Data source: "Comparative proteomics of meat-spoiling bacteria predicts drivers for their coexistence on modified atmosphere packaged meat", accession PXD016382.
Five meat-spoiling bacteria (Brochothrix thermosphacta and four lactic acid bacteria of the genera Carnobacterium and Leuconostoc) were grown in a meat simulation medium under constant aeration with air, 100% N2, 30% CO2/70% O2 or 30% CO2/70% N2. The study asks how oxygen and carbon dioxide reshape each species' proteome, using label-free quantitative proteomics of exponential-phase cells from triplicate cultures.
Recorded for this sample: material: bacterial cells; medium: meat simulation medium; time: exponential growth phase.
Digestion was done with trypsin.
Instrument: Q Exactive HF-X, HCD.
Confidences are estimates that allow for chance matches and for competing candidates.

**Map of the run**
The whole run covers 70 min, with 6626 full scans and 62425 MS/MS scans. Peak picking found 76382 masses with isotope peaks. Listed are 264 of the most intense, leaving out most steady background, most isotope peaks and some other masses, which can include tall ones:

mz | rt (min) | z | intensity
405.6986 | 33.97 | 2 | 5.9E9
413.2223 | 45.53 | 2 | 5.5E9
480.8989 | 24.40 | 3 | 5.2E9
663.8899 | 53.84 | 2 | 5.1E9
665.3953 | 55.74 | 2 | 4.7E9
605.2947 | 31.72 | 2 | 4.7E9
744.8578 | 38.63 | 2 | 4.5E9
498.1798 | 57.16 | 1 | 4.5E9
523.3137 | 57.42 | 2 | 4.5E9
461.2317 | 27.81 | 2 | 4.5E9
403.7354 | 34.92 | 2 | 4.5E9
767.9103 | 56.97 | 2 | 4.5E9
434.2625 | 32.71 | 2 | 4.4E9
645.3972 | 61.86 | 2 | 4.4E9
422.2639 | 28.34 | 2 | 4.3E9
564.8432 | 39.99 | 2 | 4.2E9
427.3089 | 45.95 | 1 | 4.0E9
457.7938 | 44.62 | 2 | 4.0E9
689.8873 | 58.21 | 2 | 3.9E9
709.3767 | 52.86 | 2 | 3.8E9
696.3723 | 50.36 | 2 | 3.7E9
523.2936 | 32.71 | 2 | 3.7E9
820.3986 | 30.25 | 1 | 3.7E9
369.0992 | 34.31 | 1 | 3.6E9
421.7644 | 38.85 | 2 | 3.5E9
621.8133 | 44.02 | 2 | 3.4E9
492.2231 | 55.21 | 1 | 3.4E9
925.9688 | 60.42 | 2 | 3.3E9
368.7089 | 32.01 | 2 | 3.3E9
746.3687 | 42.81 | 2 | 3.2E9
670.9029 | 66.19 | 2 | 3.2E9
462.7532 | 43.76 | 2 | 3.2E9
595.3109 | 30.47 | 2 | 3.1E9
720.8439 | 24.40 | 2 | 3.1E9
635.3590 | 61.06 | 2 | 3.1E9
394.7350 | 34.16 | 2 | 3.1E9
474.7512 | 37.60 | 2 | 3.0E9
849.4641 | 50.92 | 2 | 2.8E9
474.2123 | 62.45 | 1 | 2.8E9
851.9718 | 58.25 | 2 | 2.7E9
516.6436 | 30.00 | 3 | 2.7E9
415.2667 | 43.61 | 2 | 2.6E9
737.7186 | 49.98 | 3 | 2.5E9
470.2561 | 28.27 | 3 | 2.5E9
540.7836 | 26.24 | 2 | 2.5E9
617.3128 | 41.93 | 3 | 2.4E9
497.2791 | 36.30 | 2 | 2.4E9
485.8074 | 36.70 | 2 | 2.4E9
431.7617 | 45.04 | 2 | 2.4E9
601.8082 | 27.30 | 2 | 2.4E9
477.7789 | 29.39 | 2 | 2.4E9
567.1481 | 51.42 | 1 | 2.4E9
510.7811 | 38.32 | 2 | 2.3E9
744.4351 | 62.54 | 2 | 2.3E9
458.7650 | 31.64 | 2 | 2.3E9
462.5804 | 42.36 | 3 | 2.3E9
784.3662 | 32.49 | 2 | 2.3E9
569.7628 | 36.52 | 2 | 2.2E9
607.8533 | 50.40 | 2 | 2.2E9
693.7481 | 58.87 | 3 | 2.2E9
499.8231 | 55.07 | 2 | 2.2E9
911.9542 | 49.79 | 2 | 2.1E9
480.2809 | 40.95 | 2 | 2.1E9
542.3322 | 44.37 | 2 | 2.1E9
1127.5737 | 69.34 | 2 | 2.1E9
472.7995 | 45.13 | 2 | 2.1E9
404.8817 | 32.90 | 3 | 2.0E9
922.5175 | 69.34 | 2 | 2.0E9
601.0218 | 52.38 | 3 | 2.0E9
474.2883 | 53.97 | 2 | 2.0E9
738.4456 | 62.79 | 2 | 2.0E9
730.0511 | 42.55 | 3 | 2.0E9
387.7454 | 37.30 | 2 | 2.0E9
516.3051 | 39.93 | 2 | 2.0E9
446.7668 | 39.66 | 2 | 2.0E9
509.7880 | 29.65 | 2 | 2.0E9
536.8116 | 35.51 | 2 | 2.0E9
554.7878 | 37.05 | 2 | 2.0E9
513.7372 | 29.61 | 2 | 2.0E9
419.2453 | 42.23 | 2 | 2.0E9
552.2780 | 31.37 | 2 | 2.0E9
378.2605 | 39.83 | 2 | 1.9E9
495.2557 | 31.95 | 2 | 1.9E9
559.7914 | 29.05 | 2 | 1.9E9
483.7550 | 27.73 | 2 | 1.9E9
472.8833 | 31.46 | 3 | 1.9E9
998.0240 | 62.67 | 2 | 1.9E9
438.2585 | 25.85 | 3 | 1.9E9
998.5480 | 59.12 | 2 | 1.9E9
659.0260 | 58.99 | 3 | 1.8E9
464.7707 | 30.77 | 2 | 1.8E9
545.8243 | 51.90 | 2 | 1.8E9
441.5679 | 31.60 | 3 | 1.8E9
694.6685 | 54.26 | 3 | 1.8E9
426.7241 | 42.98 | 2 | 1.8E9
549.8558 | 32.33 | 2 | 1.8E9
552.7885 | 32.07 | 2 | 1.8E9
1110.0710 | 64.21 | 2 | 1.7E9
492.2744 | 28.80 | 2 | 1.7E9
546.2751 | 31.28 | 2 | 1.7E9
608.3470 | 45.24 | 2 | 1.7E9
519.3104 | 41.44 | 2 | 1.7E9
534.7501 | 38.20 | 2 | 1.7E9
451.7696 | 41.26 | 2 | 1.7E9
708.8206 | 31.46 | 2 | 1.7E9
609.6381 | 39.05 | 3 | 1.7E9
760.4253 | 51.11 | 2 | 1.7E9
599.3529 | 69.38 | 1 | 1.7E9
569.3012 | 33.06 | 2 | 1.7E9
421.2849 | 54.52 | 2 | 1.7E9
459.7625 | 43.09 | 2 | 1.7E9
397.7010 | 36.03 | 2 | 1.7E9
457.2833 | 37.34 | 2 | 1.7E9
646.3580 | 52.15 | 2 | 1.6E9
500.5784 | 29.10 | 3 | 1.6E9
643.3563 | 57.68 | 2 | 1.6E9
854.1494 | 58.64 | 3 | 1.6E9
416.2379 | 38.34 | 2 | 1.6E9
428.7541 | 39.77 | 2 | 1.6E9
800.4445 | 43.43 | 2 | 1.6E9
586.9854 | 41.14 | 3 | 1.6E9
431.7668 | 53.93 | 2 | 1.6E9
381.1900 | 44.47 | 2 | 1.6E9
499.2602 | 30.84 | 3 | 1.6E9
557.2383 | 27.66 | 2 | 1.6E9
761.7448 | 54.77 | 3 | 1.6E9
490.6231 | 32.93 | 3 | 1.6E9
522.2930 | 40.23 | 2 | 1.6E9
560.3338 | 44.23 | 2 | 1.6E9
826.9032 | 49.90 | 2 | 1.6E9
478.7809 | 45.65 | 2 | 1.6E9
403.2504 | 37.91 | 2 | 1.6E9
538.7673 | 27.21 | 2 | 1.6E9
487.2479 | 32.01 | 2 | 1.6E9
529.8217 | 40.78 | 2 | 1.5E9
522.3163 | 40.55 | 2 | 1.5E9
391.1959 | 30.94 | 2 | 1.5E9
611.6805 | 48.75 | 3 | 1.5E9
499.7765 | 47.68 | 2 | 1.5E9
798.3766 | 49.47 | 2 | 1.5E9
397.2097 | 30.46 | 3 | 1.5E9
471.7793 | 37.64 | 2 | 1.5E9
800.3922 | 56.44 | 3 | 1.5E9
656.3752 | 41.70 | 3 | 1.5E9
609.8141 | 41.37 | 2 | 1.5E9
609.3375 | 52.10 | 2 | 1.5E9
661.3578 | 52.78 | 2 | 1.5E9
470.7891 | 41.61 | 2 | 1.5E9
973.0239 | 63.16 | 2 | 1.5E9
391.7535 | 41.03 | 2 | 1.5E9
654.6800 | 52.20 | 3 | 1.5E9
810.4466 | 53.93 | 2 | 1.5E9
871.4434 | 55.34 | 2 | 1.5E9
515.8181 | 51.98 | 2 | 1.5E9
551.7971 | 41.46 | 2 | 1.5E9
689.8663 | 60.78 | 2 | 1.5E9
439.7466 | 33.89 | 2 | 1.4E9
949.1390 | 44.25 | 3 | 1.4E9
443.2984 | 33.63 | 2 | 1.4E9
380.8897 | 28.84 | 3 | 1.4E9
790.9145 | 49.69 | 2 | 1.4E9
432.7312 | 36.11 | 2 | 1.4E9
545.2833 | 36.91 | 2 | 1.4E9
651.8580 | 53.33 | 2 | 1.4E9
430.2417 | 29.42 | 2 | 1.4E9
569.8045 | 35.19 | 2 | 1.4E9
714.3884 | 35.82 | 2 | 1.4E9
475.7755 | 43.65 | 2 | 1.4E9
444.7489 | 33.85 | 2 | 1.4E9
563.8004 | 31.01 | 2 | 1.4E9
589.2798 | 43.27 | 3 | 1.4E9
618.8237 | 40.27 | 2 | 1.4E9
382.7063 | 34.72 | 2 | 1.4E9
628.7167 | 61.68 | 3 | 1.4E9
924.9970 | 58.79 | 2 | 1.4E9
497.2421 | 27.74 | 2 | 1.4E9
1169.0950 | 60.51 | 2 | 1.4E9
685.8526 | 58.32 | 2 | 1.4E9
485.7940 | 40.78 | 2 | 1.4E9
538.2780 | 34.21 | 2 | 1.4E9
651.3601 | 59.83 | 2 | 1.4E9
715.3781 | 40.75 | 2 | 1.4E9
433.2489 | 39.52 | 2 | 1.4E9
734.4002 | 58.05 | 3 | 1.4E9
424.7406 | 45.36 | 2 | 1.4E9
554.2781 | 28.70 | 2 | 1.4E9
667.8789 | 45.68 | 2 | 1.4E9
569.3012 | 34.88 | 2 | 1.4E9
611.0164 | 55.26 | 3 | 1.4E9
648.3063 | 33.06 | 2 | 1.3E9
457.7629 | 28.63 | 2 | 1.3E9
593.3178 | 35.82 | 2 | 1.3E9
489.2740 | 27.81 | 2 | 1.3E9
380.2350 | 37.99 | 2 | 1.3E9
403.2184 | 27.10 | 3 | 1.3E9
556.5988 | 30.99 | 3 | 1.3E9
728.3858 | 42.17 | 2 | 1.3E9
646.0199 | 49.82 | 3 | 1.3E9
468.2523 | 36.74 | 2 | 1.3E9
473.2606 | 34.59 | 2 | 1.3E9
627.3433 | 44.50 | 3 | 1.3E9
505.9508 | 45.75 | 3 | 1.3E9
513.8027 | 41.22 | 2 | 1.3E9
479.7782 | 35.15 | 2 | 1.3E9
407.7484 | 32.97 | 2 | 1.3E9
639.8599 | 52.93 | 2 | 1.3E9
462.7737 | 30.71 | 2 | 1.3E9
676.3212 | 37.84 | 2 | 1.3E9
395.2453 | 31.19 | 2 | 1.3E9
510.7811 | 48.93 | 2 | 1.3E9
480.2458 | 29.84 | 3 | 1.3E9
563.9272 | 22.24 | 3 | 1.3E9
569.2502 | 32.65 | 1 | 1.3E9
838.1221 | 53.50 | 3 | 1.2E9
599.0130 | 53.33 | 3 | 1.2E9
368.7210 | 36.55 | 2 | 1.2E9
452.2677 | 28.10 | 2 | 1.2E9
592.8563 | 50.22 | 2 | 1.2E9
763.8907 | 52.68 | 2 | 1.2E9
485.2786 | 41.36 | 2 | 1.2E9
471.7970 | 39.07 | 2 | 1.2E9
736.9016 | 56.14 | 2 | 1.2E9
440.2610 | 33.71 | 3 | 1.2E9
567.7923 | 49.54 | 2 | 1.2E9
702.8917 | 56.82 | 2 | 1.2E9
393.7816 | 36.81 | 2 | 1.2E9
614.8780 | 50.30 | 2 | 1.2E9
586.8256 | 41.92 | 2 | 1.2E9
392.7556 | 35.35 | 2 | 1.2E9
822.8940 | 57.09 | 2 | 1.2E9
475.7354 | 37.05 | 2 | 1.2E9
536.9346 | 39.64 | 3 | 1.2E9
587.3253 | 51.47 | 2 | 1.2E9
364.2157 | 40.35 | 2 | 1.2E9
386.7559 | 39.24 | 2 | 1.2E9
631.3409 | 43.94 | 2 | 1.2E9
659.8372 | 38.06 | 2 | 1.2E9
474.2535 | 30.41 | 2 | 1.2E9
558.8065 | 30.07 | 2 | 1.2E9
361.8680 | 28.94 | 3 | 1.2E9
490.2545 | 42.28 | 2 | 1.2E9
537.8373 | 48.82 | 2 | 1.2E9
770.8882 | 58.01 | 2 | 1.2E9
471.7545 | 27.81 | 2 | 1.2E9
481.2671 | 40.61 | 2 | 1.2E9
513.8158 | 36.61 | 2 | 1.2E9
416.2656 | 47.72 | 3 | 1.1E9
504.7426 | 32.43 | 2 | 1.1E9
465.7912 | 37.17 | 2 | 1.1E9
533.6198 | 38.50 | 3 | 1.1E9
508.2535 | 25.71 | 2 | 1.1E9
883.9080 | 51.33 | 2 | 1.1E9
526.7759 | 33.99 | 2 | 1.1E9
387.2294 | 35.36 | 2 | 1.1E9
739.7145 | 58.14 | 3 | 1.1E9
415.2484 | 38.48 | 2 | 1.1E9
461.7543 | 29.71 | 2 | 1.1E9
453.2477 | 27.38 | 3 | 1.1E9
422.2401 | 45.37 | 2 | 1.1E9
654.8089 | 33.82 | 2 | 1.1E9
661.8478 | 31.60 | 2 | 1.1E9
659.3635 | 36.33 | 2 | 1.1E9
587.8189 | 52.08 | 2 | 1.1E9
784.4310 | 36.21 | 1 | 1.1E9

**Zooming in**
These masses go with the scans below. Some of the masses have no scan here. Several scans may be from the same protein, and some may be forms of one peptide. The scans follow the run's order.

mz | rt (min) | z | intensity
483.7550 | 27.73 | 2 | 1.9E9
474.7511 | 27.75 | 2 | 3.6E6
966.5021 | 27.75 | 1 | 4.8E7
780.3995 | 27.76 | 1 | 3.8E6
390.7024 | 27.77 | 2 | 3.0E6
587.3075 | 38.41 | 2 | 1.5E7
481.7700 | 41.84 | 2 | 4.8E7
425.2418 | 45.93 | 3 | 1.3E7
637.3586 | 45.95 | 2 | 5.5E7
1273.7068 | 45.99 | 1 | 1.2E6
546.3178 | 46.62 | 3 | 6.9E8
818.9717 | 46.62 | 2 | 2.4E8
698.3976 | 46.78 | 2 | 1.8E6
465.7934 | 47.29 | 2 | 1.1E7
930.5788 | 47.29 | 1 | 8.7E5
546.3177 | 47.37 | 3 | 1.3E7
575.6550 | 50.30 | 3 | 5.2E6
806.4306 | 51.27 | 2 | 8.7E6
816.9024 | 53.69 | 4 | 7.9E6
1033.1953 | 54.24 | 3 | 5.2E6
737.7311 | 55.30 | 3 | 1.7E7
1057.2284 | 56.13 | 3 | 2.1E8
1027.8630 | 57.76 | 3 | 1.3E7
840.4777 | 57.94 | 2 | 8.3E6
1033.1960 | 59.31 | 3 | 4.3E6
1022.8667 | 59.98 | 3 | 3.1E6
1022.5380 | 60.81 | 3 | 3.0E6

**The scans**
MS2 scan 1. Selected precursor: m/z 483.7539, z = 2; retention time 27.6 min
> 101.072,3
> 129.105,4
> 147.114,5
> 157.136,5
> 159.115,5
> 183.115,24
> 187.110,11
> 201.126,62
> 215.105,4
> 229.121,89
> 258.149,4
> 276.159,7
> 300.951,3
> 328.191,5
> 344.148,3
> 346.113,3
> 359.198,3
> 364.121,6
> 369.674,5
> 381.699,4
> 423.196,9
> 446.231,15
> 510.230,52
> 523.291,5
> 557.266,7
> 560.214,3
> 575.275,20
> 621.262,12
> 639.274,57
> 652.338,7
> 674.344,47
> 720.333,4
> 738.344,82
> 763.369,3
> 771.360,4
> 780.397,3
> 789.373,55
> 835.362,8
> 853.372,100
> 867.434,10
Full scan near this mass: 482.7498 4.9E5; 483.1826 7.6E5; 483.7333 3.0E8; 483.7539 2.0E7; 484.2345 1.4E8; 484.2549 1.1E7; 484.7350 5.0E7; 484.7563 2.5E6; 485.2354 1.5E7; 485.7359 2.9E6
Candidate: VSQETGFAK 0.99
Protein: Pyruvate kinase (pyk, A0AAW9JYQ7)
Matched peaks: imm. Q 101.072; y1-H2O 129.105; y1 147.114; a2 159.115; b2 187.110; y2-NH3 201.126; y7-H2O^2 381.699; y5 523.291; y6 652.338; y7-NH3 763.369; y7 780.397; y8 867.434
Probable co-eluting peptide: IDVESM[+15.9949]EK (2+, m/z 483.73): b2 229.121; y2 276.159; b3 328.191; y3 423.196; y4 510.230; y5 639.274; y6 738.344; y7 853.372

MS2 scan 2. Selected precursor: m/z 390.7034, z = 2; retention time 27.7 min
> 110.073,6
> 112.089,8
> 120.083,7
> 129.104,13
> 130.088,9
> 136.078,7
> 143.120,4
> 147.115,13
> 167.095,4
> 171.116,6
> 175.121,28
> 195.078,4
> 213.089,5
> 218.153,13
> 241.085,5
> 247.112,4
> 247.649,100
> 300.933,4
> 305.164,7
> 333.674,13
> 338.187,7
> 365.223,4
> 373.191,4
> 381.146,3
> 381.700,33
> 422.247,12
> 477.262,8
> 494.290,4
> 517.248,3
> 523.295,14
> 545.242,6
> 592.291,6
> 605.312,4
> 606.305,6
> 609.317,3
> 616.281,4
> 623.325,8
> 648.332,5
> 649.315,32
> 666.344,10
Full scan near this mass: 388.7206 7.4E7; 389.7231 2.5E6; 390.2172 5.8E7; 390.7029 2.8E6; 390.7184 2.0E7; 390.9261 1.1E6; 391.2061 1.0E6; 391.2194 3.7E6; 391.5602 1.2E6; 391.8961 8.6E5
Candidate: QETGFAK 0.99
Protein: Pyruvate kinase (pyk, A0AAW9JYQ7)
Matched peaks: imm. F 120.083; y1-H2O 129.104; y1-NH3 130.088; y1 147.115; y2 218.153; b2-NH3 241.085; y3 365.223; prec-H2O^2 381.700; y4 422.247; y5 523.295; b5-H2O 545.242; b6-H2O 616.281

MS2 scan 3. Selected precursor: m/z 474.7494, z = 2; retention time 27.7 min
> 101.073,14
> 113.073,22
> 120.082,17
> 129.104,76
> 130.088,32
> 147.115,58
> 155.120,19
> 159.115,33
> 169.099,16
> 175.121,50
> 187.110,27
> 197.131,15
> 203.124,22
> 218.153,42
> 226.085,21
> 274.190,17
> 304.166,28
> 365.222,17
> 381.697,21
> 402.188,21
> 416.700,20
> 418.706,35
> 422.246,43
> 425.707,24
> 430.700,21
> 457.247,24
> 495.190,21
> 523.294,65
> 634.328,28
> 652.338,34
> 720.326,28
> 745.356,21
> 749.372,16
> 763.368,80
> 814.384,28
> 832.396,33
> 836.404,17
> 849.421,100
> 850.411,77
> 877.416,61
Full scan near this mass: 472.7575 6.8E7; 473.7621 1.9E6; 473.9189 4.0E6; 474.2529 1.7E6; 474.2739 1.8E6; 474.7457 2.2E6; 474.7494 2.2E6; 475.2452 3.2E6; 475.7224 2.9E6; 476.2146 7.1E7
Candidate: VS[-18.0106]QETGFAK 0.50 / VSQE[-18.0106]TGFAK 0.35
Protein: Pyruvate kinase (pyk, A0AAW9JYQ7)
Matched peaks for the leading candidate: imm. Q 101.073; imm. F 120.082; y1-H2O 129.104; y1-NH3 130.088; y1 147.115; b2 169.099; y2 218.153; y3 365.222; y7-H2O^2 381.697; y8-NH3^2 416.700; y4 422.246; y5 523.294; y6-H2O 634.328; y6 652.338; y7-NH3 763.368; y8-NH3 832.396; y8 849.421

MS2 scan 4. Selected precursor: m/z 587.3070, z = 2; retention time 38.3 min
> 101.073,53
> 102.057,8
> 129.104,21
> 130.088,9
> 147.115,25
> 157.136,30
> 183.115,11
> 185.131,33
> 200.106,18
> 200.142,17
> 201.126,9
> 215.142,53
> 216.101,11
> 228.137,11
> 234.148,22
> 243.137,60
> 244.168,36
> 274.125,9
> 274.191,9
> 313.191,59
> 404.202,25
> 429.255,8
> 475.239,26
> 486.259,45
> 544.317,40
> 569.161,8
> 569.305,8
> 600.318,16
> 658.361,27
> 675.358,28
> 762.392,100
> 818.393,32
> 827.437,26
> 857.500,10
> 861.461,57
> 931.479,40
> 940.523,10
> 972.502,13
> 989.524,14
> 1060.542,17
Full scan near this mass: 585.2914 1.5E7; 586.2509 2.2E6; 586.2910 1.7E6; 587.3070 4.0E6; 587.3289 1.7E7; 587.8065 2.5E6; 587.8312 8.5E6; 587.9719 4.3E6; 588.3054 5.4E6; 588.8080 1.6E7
Candidate: LELC[+57.0215]NPGGSVK 0.99
Protein: Cysteine synthase family protein (RAK27_14280, A0AAW9K1U9)
Matched peaks: imm. E 102.057; y1-H2O 129.104; y1-NH3 130.088; y1 147.115; a2 215.142; b2 243.137; y5-H2O 429.255; y6 544.317; y7 658.361; y8 818.393; y9 931.479
Probable co-eluting peptide: LAQVSSLAC[+57.0215]PK (2+, m/z 587.33): b2 185.131; y2 244.168; b3 313.191; y3 404.202; y4 475.239; y6 675.358; y7 762.392; y8 861.461; y9 989.524

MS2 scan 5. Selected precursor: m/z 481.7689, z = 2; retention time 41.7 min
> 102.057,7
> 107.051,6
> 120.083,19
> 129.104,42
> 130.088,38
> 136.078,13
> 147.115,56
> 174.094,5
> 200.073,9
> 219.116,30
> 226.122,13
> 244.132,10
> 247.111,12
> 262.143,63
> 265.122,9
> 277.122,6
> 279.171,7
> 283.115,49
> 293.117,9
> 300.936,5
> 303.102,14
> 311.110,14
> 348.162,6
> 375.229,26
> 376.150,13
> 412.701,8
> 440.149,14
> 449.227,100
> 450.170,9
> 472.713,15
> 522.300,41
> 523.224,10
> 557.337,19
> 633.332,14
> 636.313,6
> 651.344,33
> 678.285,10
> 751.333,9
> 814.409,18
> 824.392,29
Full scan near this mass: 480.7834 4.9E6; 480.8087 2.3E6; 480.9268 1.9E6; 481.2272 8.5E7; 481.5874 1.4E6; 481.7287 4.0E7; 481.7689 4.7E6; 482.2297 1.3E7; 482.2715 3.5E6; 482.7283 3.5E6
Candidate: EYLPAIEK 0.90
Protein: Pyruvate kinase (pyk, A0AAW9JYQ7)
Matched peaks: a1 102.057; y1-NH3 130.088; imm. Y 136.078; y1 147.115; a2 265.122; y5^2 279.171; b2 293.117; y5 557.337

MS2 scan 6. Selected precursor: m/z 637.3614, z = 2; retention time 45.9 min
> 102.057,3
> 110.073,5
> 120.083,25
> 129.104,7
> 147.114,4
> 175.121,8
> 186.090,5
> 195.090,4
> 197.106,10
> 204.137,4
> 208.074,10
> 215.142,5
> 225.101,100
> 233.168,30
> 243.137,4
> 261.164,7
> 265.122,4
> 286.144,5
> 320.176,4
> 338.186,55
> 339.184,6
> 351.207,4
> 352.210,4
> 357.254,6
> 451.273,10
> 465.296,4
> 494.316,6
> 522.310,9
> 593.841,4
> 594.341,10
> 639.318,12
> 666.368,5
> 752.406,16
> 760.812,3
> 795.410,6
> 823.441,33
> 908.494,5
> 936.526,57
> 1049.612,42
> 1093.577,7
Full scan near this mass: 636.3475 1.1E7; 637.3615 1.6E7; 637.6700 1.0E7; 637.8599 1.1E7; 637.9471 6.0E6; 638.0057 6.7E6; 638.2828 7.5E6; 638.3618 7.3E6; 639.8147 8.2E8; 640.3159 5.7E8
Candidate: SHILAITFSER 0.90
Protein: Pyruvate kinase (pyk, A0AAW9JYQ7)
Matched peaks: imm. E 102.057; imm. H 110.073; imm. F 120.083; y1 175.121; a2 197.106; internal IT 215.142; b2 225.101; b3-H2O 320.176; b3 338.186; b4 451.273; b5 522.310; y10^2 593.841; y5 639.318; y6 752.406; y7 823.441; y8 936.526; y9 1049.612
Probable co-eluting peptide: FIELNAEGQIEGDHPIK (3+, m/z 637.33): y1 147.114; b2 261.164; y3 357.254; y4 494.316; y6 666.368; y7 795.410; y8 908.494; y10 1093.577

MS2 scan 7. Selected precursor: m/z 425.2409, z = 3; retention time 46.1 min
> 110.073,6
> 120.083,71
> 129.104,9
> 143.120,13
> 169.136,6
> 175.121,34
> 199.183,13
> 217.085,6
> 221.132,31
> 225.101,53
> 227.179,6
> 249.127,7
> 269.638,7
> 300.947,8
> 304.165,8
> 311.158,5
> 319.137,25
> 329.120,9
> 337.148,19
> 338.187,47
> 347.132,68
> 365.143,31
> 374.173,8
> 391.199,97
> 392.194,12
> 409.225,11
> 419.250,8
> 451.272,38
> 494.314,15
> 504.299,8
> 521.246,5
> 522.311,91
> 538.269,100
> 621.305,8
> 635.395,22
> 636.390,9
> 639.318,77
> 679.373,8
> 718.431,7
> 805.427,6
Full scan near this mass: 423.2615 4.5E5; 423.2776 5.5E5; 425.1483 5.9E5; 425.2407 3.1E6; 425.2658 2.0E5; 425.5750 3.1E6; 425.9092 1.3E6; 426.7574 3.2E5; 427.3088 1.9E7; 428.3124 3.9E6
The same neutral mass as scan 6, at another charge and at about the same time. The peaks in common include that scan's b2, b3, b4, b5, y1 and y5.
Candidate: SHILAITFSER 0.99
Protein: Pyruvate kinase (pyk, A0AAW9JYQ7)
Matched peaks: imm. H 110.073; imm. F 120.083; y1 175.121; internal IL-CO 199.183; internal SE 217.085; internal TF-CO 221.132; b2 225.101; internal IL 227.179; internal TF 249.127; y4^2 269.638; y2 304.165; y5-H2O^2 311.158; b3 338.187; y3-NH3 374.173; y3 391.199; b4 451.272; a5 494.314; b5-H2O 504.299; y4-NH3 521.246; b5 522.311; y4 538.269; y5-H2O 621.305; b6 635.395; y5 639.318; b7-H2O 718.431; y7-H2O 805.427

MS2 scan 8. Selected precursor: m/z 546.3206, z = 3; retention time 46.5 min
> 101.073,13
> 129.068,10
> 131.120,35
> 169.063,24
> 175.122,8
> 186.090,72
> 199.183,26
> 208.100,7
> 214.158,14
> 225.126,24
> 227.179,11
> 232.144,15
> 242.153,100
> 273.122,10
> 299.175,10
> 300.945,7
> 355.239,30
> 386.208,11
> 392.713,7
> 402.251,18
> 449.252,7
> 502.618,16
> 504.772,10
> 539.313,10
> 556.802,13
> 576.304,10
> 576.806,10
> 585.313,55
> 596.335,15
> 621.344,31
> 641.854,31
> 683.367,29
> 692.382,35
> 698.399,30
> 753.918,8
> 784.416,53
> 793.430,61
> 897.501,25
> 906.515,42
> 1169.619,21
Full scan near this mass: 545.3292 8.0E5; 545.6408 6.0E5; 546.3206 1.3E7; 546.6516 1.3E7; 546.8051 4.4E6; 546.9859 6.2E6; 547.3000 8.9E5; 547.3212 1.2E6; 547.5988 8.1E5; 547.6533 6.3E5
Candidate: IQLIGSQLTSGHGIGR 0.90
Protein: Pyruvate kinase (pyk, A0AAW9JYQ7)
Matched peaks: imm. Q 101.073; y1 175.122; internal LI-CO 199.183; a2 214.158; b2-NH3 225.126; internal LI 227.179; y2 232.144; b2 242.153; internal GSQ 273.122; b3 355.239; internal IGSQ 386.208; y8^2 392.713; y4 402.251; y9^2 449.252; y10-NH3^2 504.772; y5 539.313; y11^2 556.802; y12-H2O^2 576.304; y12-H2O^2 13C 576.806; y12^2 585.313; y6 596.335; y13^2 641.854; y7 683.367; y14^2 698.399; y15-NH3^2 753.918; y8 784.416; y9 897.501; y12 1169.619
Probable co-eluting peptide: GQLTAGEFLR (2+, m/z 546.30): b2 186.090; b3 299.175; y5 621.344; y6 692.382; y7 793.430; y8 906.515

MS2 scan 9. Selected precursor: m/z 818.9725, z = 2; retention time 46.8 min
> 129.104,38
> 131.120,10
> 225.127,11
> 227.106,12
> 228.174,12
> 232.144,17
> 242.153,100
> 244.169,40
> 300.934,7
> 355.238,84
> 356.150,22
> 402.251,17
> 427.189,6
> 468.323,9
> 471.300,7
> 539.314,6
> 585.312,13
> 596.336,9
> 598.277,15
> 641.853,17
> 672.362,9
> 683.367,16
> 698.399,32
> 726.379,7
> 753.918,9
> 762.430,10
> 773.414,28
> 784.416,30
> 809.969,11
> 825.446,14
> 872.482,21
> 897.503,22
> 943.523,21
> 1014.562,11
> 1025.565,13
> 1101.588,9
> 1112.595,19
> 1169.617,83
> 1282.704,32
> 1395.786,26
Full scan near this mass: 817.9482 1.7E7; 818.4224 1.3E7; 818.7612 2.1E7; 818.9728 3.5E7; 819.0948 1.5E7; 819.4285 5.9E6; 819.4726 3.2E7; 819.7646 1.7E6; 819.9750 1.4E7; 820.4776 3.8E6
The same neutral mass as scan 8, at another charge and at about the same time. The peaks in common include that scan's y6, y7, y8, y9, y12, y12^2, y13^2 and y14^2.
Candidate: IQLIGSQLTSGHGIGR 0.99
Protein: Pyruvate kinase (pyk, A0AAW9JYQ7)
Matched peaks: b2-NH3 225.127; y2 232.144; b2 242.153; b3 355.238; y4 402.251; b4 468.323; y5 539.314; y12^2 585.312; y6 596.336; y13^2 641.853; y7 683.367; y14^2 698.399; y15-NH3^2 753.918; y15^2 762.430; y8 784.416; prec-H2O^2 809.969; y9 897.503; y10 1025.565; y11 1112.595; y12 1169.617; y13 1282.704; y14 1395.786
Probable co-eluting peptide: VKPEELEPEEATSAAVTEDALPK (3+, m/z 818.43): b2 228.174; y2 244.169; y6 672.362; y7 773.414; b7 825.446; y8 872.482; y9 943.523; y10 1014.562; y11 1101.588

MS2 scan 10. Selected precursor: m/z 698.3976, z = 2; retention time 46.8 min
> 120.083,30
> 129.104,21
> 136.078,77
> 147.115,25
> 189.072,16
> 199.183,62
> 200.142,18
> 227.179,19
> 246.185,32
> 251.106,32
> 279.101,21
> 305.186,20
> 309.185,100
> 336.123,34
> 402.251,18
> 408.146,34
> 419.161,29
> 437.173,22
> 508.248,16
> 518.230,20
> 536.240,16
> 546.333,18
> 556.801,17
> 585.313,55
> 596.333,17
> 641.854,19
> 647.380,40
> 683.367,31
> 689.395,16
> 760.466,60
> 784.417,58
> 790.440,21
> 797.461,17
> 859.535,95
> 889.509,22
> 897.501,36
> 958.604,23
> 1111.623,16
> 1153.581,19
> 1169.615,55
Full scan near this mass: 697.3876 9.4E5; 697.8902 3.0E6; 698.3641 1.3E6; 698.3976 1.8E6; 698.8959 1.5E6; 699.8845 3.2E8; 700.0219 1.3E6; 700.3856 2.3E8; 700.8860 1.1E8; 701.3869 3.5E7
Relative to scan 9, the neutral mass is about 241.15 Da lighter. Shared peaks include that scan's y4, y6, y7, y8, y9, y12, y12^2 and y13^2. Shifted by that mass: scan 9's b4 to 227.179 (b2 here).
Candidate: LIGSQLTSGHGIGR 0.99
Protein: Pyruvate kinase (pyk, A0AAW9JYQ7)
Matched peaks: a2 199.183; b2 227.179; y4 402.251; y11^2 556.801; y12^2 585.313; y6 596.333; y13^2 641.854; y7 683.367; prec-H2O^2 689.395; y8 784.417; y9 897.501; y12 1169.615
Probable co-eluting peptide: YGDTVVLTAAVASK (2+, m/z 697.88): y1 147.115; y3 305.186; b3 336.123; b4 437.173; b5 536.240; y6 546.333; y7 647.380; y8 760.466; y9 859.535; y10 958.604

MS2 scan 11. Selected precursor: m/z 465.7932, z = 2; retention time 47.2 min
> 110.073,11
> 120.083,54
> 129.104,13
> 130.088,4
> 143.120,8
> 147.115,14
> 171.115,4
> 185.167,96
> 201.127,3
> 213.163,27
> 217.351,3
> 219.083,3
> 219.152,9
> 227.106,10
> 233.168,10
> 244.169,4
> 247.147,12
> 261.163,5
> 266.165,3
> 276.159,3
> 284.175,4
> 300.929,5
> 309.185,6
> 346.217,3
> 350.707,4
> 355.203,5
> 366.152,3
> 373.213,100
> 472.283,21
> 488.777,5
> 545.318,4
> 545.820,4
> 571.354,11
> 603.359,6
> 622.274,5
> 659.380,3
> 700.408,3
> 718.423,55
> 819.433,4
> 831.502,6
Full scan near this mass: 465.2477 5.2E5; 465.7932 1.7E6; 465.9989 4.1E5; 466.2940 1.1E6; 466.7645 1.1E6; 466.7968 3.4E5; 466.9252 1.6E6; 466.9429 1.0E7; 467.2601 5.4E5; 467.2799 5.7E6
Candidate: VIFVVPEK 0.95
Protein: Cysteine synthase family protein (RAK27_14280, A0AAW9K1U9)
Matched peaks: imm. F 120.083; y1-H2O 129.104; y1-NH3 130.088; y1 147.115; a2 185.167; b2 213.163; internal FV-CO 219.152; internal PE 227.106; internal IF-CO 233.168; internal FV 247.147; internal IF 261.163; y2 276.159; internal FVV 346.217; y6-H2O^2 350.707; y3-H2O 355.203; y3 373.213; y4 472.283; y5 571.354; y6-H2O 700.408; y6 718.423; y7 831.502

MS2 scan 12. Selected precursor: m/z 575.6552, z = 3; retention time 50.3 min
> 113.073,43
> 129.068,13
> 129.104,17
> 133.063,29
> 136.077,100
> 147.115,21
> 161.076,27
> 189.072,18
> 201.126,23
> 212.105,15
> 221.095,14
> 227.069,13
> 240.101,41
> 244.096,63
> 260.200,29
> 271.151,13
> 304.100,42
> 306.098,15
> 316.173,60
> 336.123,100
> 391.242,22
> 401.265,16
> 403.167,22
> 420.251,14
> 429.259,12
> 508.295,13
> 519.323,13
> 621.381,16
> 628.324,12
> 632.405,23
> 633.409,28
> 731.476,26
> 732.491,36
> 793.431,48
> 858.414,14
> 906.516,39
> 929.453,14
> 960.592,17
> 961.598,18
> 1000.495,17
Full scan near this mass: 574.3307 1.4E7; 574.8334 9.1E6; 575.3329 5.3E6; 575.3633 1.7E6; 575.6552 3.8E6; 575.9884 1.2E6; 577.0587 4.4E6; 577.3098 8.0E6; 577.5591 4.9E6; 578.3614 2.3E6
Candidate: LGIQTIVAATESGHTAR 0.85
Protein: Pyruvate kinase (pyk, A0AAW9JYQ7)
Matched peaks: y5^2 271.151; y6 628.324; y8 858.414; y9 929.453; y10 1000.495

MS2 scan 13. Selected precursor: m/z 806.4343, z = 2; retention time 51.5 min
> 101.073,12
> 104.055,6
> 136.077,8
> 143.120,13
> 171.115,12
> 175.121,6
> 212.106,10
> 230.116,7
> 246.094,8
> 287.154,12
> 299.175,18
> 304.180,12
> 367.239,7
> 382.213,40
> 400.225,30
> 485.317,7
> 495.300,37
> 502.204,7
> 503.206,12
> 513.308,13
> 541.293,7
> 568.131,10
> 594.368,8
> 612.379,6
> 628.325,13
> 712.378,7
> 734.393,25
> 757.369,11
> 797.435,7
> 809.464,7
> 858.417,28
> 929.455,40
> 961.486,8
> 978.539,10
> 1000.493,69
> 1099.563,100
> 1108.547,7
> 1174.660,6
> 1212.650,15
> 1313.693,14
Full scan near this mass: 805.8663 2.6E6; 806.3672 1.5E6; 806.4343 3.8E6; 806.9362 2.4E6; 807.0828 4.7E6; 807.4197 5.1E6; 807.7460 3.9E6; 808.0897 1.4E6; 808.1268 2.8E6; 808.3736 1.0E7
Compared with scan 12, this peptide measures about 113.09 Da lighter. Recurring here: that scan's y6, y8, y9 and y10.
Candidate: GIQTIVAATESGHTAR 0.99
Protein: Pyruvate kinase (pyk, A0AAW9JYQ7)
Matched peaks: imm. Q 101.073; a2 143.120; b2 171.115; y1 175.121; internal QT-H2O 212.106; internal QT 230.116; b3 299.175; b4-H2O 382.213; b4 400.225; a5 485.317; b5-H2O 495.300; b5 513.308; y5 541.293; b6-H2O 594.368; b6 612.379; y6 628.325; y14-H2O^2 712.378; y7 757.369; prec-H2O^2 797.435; y8 858.417; y9 929.455; y10 1000.493; y11 1099.563; y12 1212.650; y13 1313.693

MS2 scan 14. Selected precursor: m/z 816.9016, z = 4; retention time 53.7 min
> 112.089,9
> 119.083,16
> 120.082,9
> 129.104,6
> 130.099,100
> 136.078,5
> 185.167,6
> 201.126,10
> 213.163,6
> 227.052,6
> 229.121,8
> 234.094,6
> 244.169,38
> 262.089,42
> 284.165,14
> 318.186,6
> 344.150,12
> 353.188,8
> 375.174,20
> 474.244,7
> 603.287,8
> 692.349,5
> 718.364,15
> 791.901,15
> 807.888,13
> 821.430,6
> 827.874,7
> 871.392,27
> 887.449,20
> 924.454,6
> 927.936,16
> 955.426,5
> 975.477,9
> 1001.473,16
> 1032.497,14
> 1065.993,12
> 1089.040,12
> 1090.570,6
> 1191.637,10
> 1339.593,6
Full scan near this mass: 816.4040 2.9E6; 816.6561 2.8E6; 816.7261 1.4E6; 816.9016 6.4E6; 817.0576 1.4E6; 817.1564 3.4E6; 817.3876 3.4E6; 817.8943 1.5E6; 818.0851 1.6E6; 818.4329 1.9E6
Candidate: TC[+57.0215]IVEPEGSILNGGPAHGHDTEGIGMEFIPK isolated at M+2 0.85
Protein: Cysteine synthase family protein (RAK27_14280, A0AAW9K1U9)
Matched peaks: imm. F 120.082; y1-H2O 129.104; a2 234.094; y2 244.169; b2 262.089; b3 375.174; b4 474.244; b5 603.287; y7 821.430; y26^3 887.449; b9-H2O 955.426; y19^2 975.477; y20^2 1032.497; y21^2 1089.040

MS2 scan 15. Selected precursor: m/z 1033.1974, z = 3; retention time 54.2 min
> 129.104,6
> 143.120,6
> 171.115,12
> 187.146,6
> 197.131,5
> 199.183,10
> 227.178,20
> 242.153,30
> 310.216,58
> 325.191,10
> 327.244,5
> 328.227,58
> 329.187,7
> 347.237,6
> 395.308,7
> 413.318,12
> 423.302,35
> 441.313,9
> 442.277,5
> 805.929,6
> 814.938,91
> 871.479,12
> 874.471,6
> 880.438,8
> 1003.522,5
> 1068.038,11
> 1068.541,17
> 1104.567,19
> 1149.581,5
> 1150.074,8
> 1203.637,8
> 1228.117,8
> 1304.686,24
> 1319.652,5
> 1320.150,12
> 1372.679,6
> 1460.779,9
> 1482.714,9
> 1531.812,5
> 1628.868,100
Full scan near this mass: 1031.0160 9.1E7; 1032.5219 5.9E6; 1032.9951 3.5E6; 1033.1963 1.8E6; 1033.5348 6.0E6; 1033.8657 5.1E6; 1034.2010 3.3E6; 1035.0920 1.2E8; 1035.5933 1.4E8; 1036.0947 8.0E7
Candidate: GLALSW[+15.9949]GVYPQVAEKPVSTDDM[+15.9949]FNLATR 0.35
Protein: Pyruvate kinase (pyk, A0AAW9JYQ7), if the peptide is right
Matched peaks: a2 143.120; b2 171.115; b3 242.153; y19^2 1068.038; y19^2 13C 1068.541; y20^2 1149.581; y20^2 13C 1150.074; b24^2 1319.652; y23-NH3^2 1320.150; y13 1482.714

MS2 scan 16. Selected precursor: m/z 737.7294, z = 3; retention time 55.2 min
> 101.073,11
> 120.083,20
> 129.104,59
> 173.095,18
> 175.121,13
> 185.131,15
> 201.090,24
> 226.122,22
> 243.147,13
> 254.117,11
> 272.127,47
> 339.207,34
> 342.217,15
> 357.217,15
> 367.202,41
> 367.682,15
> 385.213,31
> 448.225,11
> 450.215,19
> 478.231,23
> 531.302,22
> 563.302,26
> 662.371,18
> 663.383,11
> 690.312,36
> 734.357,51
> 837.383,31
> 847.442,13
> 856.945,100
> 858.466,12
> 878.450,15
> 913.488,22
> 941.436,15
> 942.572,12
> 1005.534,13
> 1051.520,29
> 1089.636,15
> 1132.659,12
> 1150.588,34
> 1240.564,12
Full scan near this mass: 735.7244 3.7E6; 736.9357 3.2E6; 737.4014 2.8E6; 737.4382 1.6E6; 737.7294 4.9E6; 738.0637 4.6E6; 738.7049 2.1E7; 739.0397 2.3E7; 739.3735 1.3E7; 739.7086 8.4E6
Candidate: EAALLPAGSHIVTIFPDSSER isolated at M+1 0.99
Protein: Cysteine synthase family protein (RAK27_14280, A0AAW9K1U9)
Matched peaks: imm. F 120.083; a2 173.095; y1 175.121; internal AL 185.131; b2 201.090; internal PAG 226.122; b3-H2O 254.117; b3 272.127; internal LPAG 339.207; a4 357.217; b4-H2O 367.202; b4 385.213; internal PAGSH 450.215; y4 478.231; internal PAGSHI 563.302; y6 690.312; y7 837.383; y16^2 856.945; y17^2 913.488; y9 1051.520; y10 1150.588

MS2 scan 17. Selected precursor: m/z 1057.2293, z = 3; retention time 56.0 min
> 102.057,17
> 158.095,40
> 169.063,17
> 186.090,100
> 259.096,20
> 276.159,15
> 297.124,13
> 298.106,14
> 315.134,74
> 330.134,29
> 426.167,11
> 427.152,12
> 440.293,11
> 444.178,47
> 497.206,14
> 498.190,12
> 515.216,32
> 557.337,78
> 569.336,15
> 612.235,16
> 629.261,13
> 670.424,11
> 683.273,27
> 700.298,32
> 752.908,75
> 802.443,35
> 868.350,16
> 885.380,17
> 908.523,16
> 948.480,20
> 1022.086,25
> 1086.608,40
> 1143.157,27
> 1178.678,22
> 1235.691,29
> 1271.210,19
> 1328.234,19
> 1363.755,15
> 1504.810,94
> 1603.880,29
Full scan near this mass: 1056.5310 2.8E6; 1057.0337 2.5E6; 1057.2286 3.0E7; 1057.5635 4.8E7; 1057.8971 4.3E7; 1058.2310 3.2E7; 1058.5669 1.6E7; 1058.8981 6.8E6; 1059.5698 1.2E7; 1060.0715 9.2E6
Candidate: NAEEANANAIEGGILVVPTTDKEYLPAIEK 0.99
Protein: Pyruvate kinase (pyk, A0AAW9JYQ7)
Matched peaks: imm. E 102.057; a2 158.095; b2-NH3 169.063; b2 186.090; internal EE 259.096; y2 276.159; b3-H2O 297.124; b3-NH3 298.106; b3 315.134; internal AEE 330.134; b4-H2O 426.167; b4-NH3 427.152; b4 444.178; b5-H2O 497.206; b5-NH3 498.190; b5 515.216; y5 557.337; b6-NH3 612.235; b6 629.261; y6 670.424; b7-NH3 683.273; b7 700.298; y13^2 752.908; y14^2 802.443; b9-NH3 868.350; b9 885.380; y16^2 908.523; y19^2 1022.086; y20^2 1086.608; y21^2 1143.157; y22^2 1178.678; y23^2 1235.691; y24^2 1271.210; y25^2 1328.234; y26^2 1363.755; y13 1504.810; y14 1603.880

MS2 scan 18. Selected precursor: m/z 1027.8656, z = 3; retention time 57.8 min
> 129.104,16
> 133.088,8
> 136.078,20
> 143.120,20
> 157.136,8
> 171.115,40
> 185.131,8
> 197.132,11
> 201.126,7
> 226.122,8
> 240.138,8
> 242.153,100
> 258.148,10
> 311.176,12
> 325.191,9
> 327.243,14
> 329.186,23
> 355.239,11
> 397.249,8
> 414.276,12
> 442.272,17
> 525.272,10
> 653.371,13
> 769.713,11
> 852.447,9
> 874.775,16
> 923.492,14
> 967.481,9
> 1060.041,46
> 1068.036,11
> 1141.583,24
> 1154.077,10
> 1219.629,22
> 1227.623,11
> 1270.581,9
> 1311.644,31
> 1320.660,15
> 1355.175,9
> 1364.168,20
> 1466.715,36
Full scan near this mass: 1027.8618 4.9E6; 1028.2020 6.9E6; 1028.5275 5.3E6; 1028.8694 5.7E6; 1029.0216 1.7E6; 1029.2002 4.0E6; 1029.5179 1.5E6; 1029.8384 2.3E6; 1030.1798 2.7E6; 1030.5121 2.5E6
Candidate: GLALSW[+15.9949]GVYPQVAEKPVSTDDMFNLATR 0.90
Protein: Pyruvate kinase (pyk, A0AAW9JYQ7)
Matched peaks: imm. Y 136.078; a2 143.120; internal LA-CO 157.136; b2 171.115; internal LA 185.131; internal PV 197.132; internal LS 201.126; internal PQ 226.122; internal EK-H2O 240.138; b3 242.153; internal EK 258.148; internal AEK-H2O 311.176; internal PQV 325.191; a4 327.243; internal AEK 329.186; b4 355.239; a5 414.276; b5 442.272; internal PQVAE 525.272; internal PQVAEK 653.371; y7 852.447; y8 967.481; y19^2 1060.041; y20^2 1141.583; y22^2 1219.629; y11 1270.581; b24^2 1311.644; y23^2 1320.660; y24-H2O^2 1355.175; y24^2 1364.168; y13 1466.715

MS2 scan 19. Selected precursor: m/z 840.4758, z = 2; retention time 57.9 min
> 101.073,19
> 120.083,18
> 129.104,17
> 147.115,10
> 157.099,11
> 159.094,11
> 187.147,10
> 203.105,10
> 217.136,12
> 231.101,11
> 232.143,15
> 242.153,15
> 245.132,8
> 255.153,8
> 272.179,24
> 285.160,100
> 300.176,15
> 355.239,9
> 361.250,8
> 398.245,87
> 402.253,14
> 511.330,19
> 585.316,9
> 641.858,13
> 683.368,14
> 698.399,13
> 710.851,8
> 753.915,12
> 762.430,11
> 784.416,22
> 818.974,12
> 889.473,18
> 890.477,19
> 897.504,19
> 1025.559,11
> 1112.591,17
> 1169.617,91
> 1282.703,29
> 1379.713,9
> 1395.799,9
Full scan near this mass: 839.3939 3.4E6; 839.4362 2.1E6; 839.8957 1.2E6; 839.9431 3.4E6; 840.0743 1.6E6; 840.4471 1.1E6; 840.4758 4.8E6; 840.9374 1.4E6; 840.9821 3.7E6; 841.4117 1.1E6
Compared with scan 8, this peptide measures about 43.00 Da heavier. The peaks in common include scan 8's y4, y7, y8, y9, y12, y12^2, y13^2 and y14^2. Moved by the same mass: scan 8's b3 to 398.245.
Candidate: [+43.0058]-IQLIGSQLTSGHGIGR 0.85
Protein: Pyruvate kinase (pyk, A0AAW9JYQ7)
Matched peaks: imm. Q 101.073; a1 129.104; b1 157.099; y2 232.143; internal QL 242.153; b2 285.160; internal QLI 355.239; b3 398.245; y4 402.253; b4 511.330; y12^2 585.316; y13^2 641.858; y7 683.368; y14^2 698.399; y15-NH3^2 753.915; y15^2 762.430; y8 784.416; y9 897.504; y10 1025.559; y11 1112.591; y12 1169.617; y13 1282.703; y14 1395.799

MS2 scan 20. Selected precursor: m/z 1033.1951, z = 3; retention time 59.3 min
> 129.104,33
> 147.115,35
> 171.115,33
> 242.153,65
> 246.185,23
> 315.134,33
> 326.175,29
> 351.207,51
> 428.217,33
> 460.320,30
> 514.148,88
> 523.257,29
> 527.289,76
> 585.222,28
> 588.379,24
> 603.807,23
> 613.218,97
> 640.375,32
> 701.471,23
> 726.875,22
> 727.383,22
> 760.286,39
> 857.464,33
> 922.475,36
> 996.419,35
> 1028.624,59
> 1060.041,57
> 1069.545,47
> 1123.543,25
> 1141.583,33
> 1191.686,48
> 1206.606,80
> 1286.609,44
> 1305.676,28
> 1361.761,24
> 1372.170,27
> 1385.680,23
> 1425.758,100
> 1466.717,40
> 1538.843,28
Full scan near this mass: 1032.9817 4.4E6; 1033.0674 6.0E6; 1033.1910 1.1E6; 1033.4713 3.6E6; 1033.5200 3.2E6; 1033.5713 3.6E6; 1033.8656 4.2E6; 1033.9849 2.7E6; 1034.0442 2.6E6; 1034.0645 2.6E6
Candidate: GLALSW[+31.9898]GVYPQVAEKPVSTDDMFNLATR 0.35
Protein: Pyruvate kinase (pyk, A0AAW9JYQ7), if the peptide is right
Matched peaks: b2 171.115; b3 242.153; y19^2 1060.041; y20^2 1141.583; y24^2 1372.170; y13 1466.717

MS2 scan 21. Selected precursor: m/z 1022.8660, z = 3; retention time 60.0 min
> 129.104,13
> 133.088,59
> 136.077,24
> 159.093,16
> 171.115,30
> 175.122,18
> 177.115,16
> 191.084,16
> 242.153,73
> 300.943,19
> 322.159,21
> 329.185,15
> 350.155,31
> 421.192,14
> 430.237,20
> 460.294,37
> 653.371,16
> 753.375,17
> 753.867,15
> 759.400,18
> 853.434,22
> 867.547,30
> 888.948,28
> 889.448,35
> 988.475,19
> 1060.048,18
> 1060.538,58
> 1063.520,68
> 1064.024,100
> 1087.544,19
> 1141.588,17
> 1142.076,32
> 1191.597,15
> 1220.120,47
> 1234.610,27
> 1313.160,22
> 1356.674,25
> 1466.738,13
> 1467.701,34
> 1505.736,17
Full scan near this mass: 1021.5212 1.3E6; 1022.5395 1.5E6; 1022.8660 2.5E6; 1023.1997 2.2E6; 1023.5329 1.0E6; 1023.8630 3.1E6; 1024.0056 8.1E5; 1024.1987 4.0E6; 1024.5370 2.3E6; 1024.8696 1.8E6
Against scan 18, the neutral mass is about 15.00 Da lighter. Recurring here: scan 18's b2 and b3. Moved by the same mass, divided by the ion's charge: scan 18's y23^2 to 1313.160, y24^2 to 1356.674.
Candidate: GLALSWGVYPQVAEKPVSTDDMFN[+0.9840]LATR 0.90
Protein: Pyruvate kinase (pyk, A0AAW9JYQ7)
Matched peaks: imm. Y 136.077; imm. W 159.093; b2 171.115; y1 175.122; b3 242.153; internal AEK 329.185; y4 460.294; internal PQVAEK 653.371; y7 853.434; y16-H2O^2 889.448; y19^2 1060.538; y20^2 1142.076; y21^2 1191.597; y22^2 1220.120; y23^2 1313.160; y24^2 1356.674; y13 1467.701

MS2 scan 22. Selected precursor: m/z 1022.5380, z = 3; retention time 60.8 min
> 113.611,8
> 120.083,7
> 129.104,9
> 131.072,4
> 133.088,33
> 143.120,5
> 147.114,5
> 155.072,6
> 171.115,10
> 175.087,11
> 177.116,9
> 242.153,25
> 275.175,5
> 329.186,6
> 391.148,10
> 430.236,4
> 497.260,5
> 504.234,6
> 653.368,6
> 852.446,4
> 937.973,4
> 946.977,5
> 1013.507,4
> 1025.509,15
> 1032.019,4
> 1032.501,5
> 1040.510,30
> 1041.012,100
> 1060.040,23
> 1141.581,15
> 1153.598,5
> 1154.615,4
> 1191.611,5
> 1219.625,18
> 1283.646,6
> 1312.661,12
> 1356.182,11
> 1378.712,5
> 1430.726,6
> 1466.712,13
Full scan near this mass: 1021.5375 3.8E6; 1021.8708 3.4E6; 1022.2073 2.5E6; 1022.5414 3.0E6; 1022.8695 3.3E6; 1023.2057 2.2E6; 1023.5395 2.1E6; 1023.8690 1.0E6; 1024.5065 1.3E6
Against scan 21, this peptide measures about 0.98 Da lighter. The peaks in common include that scan's b2 and b3. Moved by the same mass, divided by the ion's charge: scan 21's y7 to 852.446, y13 to 1466.712, y19^2 to 1060.040, y20^2 to 1141.581, y22^2 to 1219.625.
Candidate: GLALSWGVYPQVAEKPVSTDDMFNLATR 0.90
Protein: Pyruvate kinase (pyk, A0AAW9JYQ7)
Matched peaks: imm. F 120.083; a2 143.120; b2 171.115; b3 242.153; internal AEK 329.186; internal PQVAEK 653.368; y7 852.446; y19^2 1060.040; y20^2 1141.581; b11-H2O 1154.615; y22^2 1219.625; y23^2 1312.661; y24^2 1356.182; y13 1466.712

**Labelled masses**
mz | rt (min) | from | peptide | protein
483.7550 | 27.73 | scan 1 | VSQETGFAK | pyk
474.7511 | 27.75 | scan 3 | VS[-18.0106]QETGFAK (site uncertain) | pyk
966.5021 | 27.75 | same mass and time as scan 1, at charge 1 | VSQETGFAK | pyk
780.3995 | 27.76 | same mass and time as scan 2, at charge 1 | QETGFAK | pyk
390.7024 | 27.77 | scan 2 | QETGFAK | pyk
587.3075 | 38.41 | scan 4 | LELC[+57.0215]NPGGSVK | Cysteine synthase family protein (A0AAW9K1U9)
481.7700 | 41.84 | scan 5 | EYLPAIEK | pyk
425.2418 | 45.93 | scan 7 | SHILAITFSER | pyk
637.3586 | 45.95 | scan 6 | SHILAITFSER | pyk
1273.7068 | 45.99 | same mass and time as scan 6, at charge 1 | SHILAITFSER | pyk
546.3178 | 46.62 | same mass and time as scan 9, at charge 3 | IQLIGSQLTSGHGIGR | pyk
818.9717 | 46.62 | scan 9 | IQLIGSQLTSGHGIGR | pyk
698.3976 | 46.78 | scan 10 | LIGSQLTSGHGIGR | pyk
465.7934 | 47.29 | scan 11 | VIFVVPEK | Cysteine synthase family protein (A0AAW9K1U9)
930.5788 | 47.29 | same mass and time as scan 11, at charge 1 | VIFVVPEK | Cysteine synthase family protein (A0AAW9K1U9)
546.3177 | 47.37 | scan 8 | IQLIGSQLTSGHGIGR | pyk
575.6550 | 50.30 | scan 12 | LGIQTIVAATESGHTAR | pyk
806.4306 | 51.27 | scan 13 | GIQTIVAATESGHTAR | pyk
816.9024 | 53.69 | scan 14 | TC[+57.0215]IVEPEGSILNGGPAHGHDTEGIGMEFIPK isolated at M+2 | Cysteine synthase family protein (A0AAW9K1U9)
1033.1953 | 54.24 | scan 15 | GLALSW[+15.9949]GVYPQVAEKPVSTDDM[+15.9949]FNLATR (only a guess) | pyk, if the peptide is right
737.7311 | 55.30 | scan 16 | EAALLPAGSHIVTIFPDSSER isolated at M+1 | Cysteine synthase family protein (A0AAW9K1U9)
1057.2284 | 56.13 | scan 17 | NAEEANANAIEGGILVVPTTDKEYLPAIEK | pyk
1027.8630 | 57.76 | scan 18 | GLALSW[+15.9949]GVYPQVAEKPVSTDDMFNLATR | pyk
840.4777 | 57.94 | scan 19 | [+43.0058]-IQLIGSQLTSGHGIGR | pyk
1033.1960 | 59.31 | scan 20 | GLALSW[+31.9898]GVYPQVAEKPVSTDDMFNLATR (only a guess) | pyk, if the peptide is right
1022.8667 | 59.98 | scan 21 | GLALSWGVYPQVAEKPVSTDDMFN[+0.9840]LATR | pyk
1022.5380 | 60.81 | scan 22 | GLALSWGVYPQVAEKPVSTDDMFNLATR | pyk

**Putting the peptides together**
- Scans 1, 2, 3, 5, 6, 7, 8, 9, 10, 12, 13, 17, 18, 19, 21 and 22: 10 peptides of Pyruvate kinase (pyk, A0AAW9JYQ7). These scans cover residues 370-386, 395-405, 409-445, 469-484 and 496-525 of its 585 residues. Scans 15 and 20 may belong here too.
- Scans 4, 11, 14 and 16: 4 peptides of Cysteine synthase family protein (RAK27_14280, A0AAW9K1U9). These scans cover residues 33-43, 89-96, 198-228 and 275-295 of its 303 residues.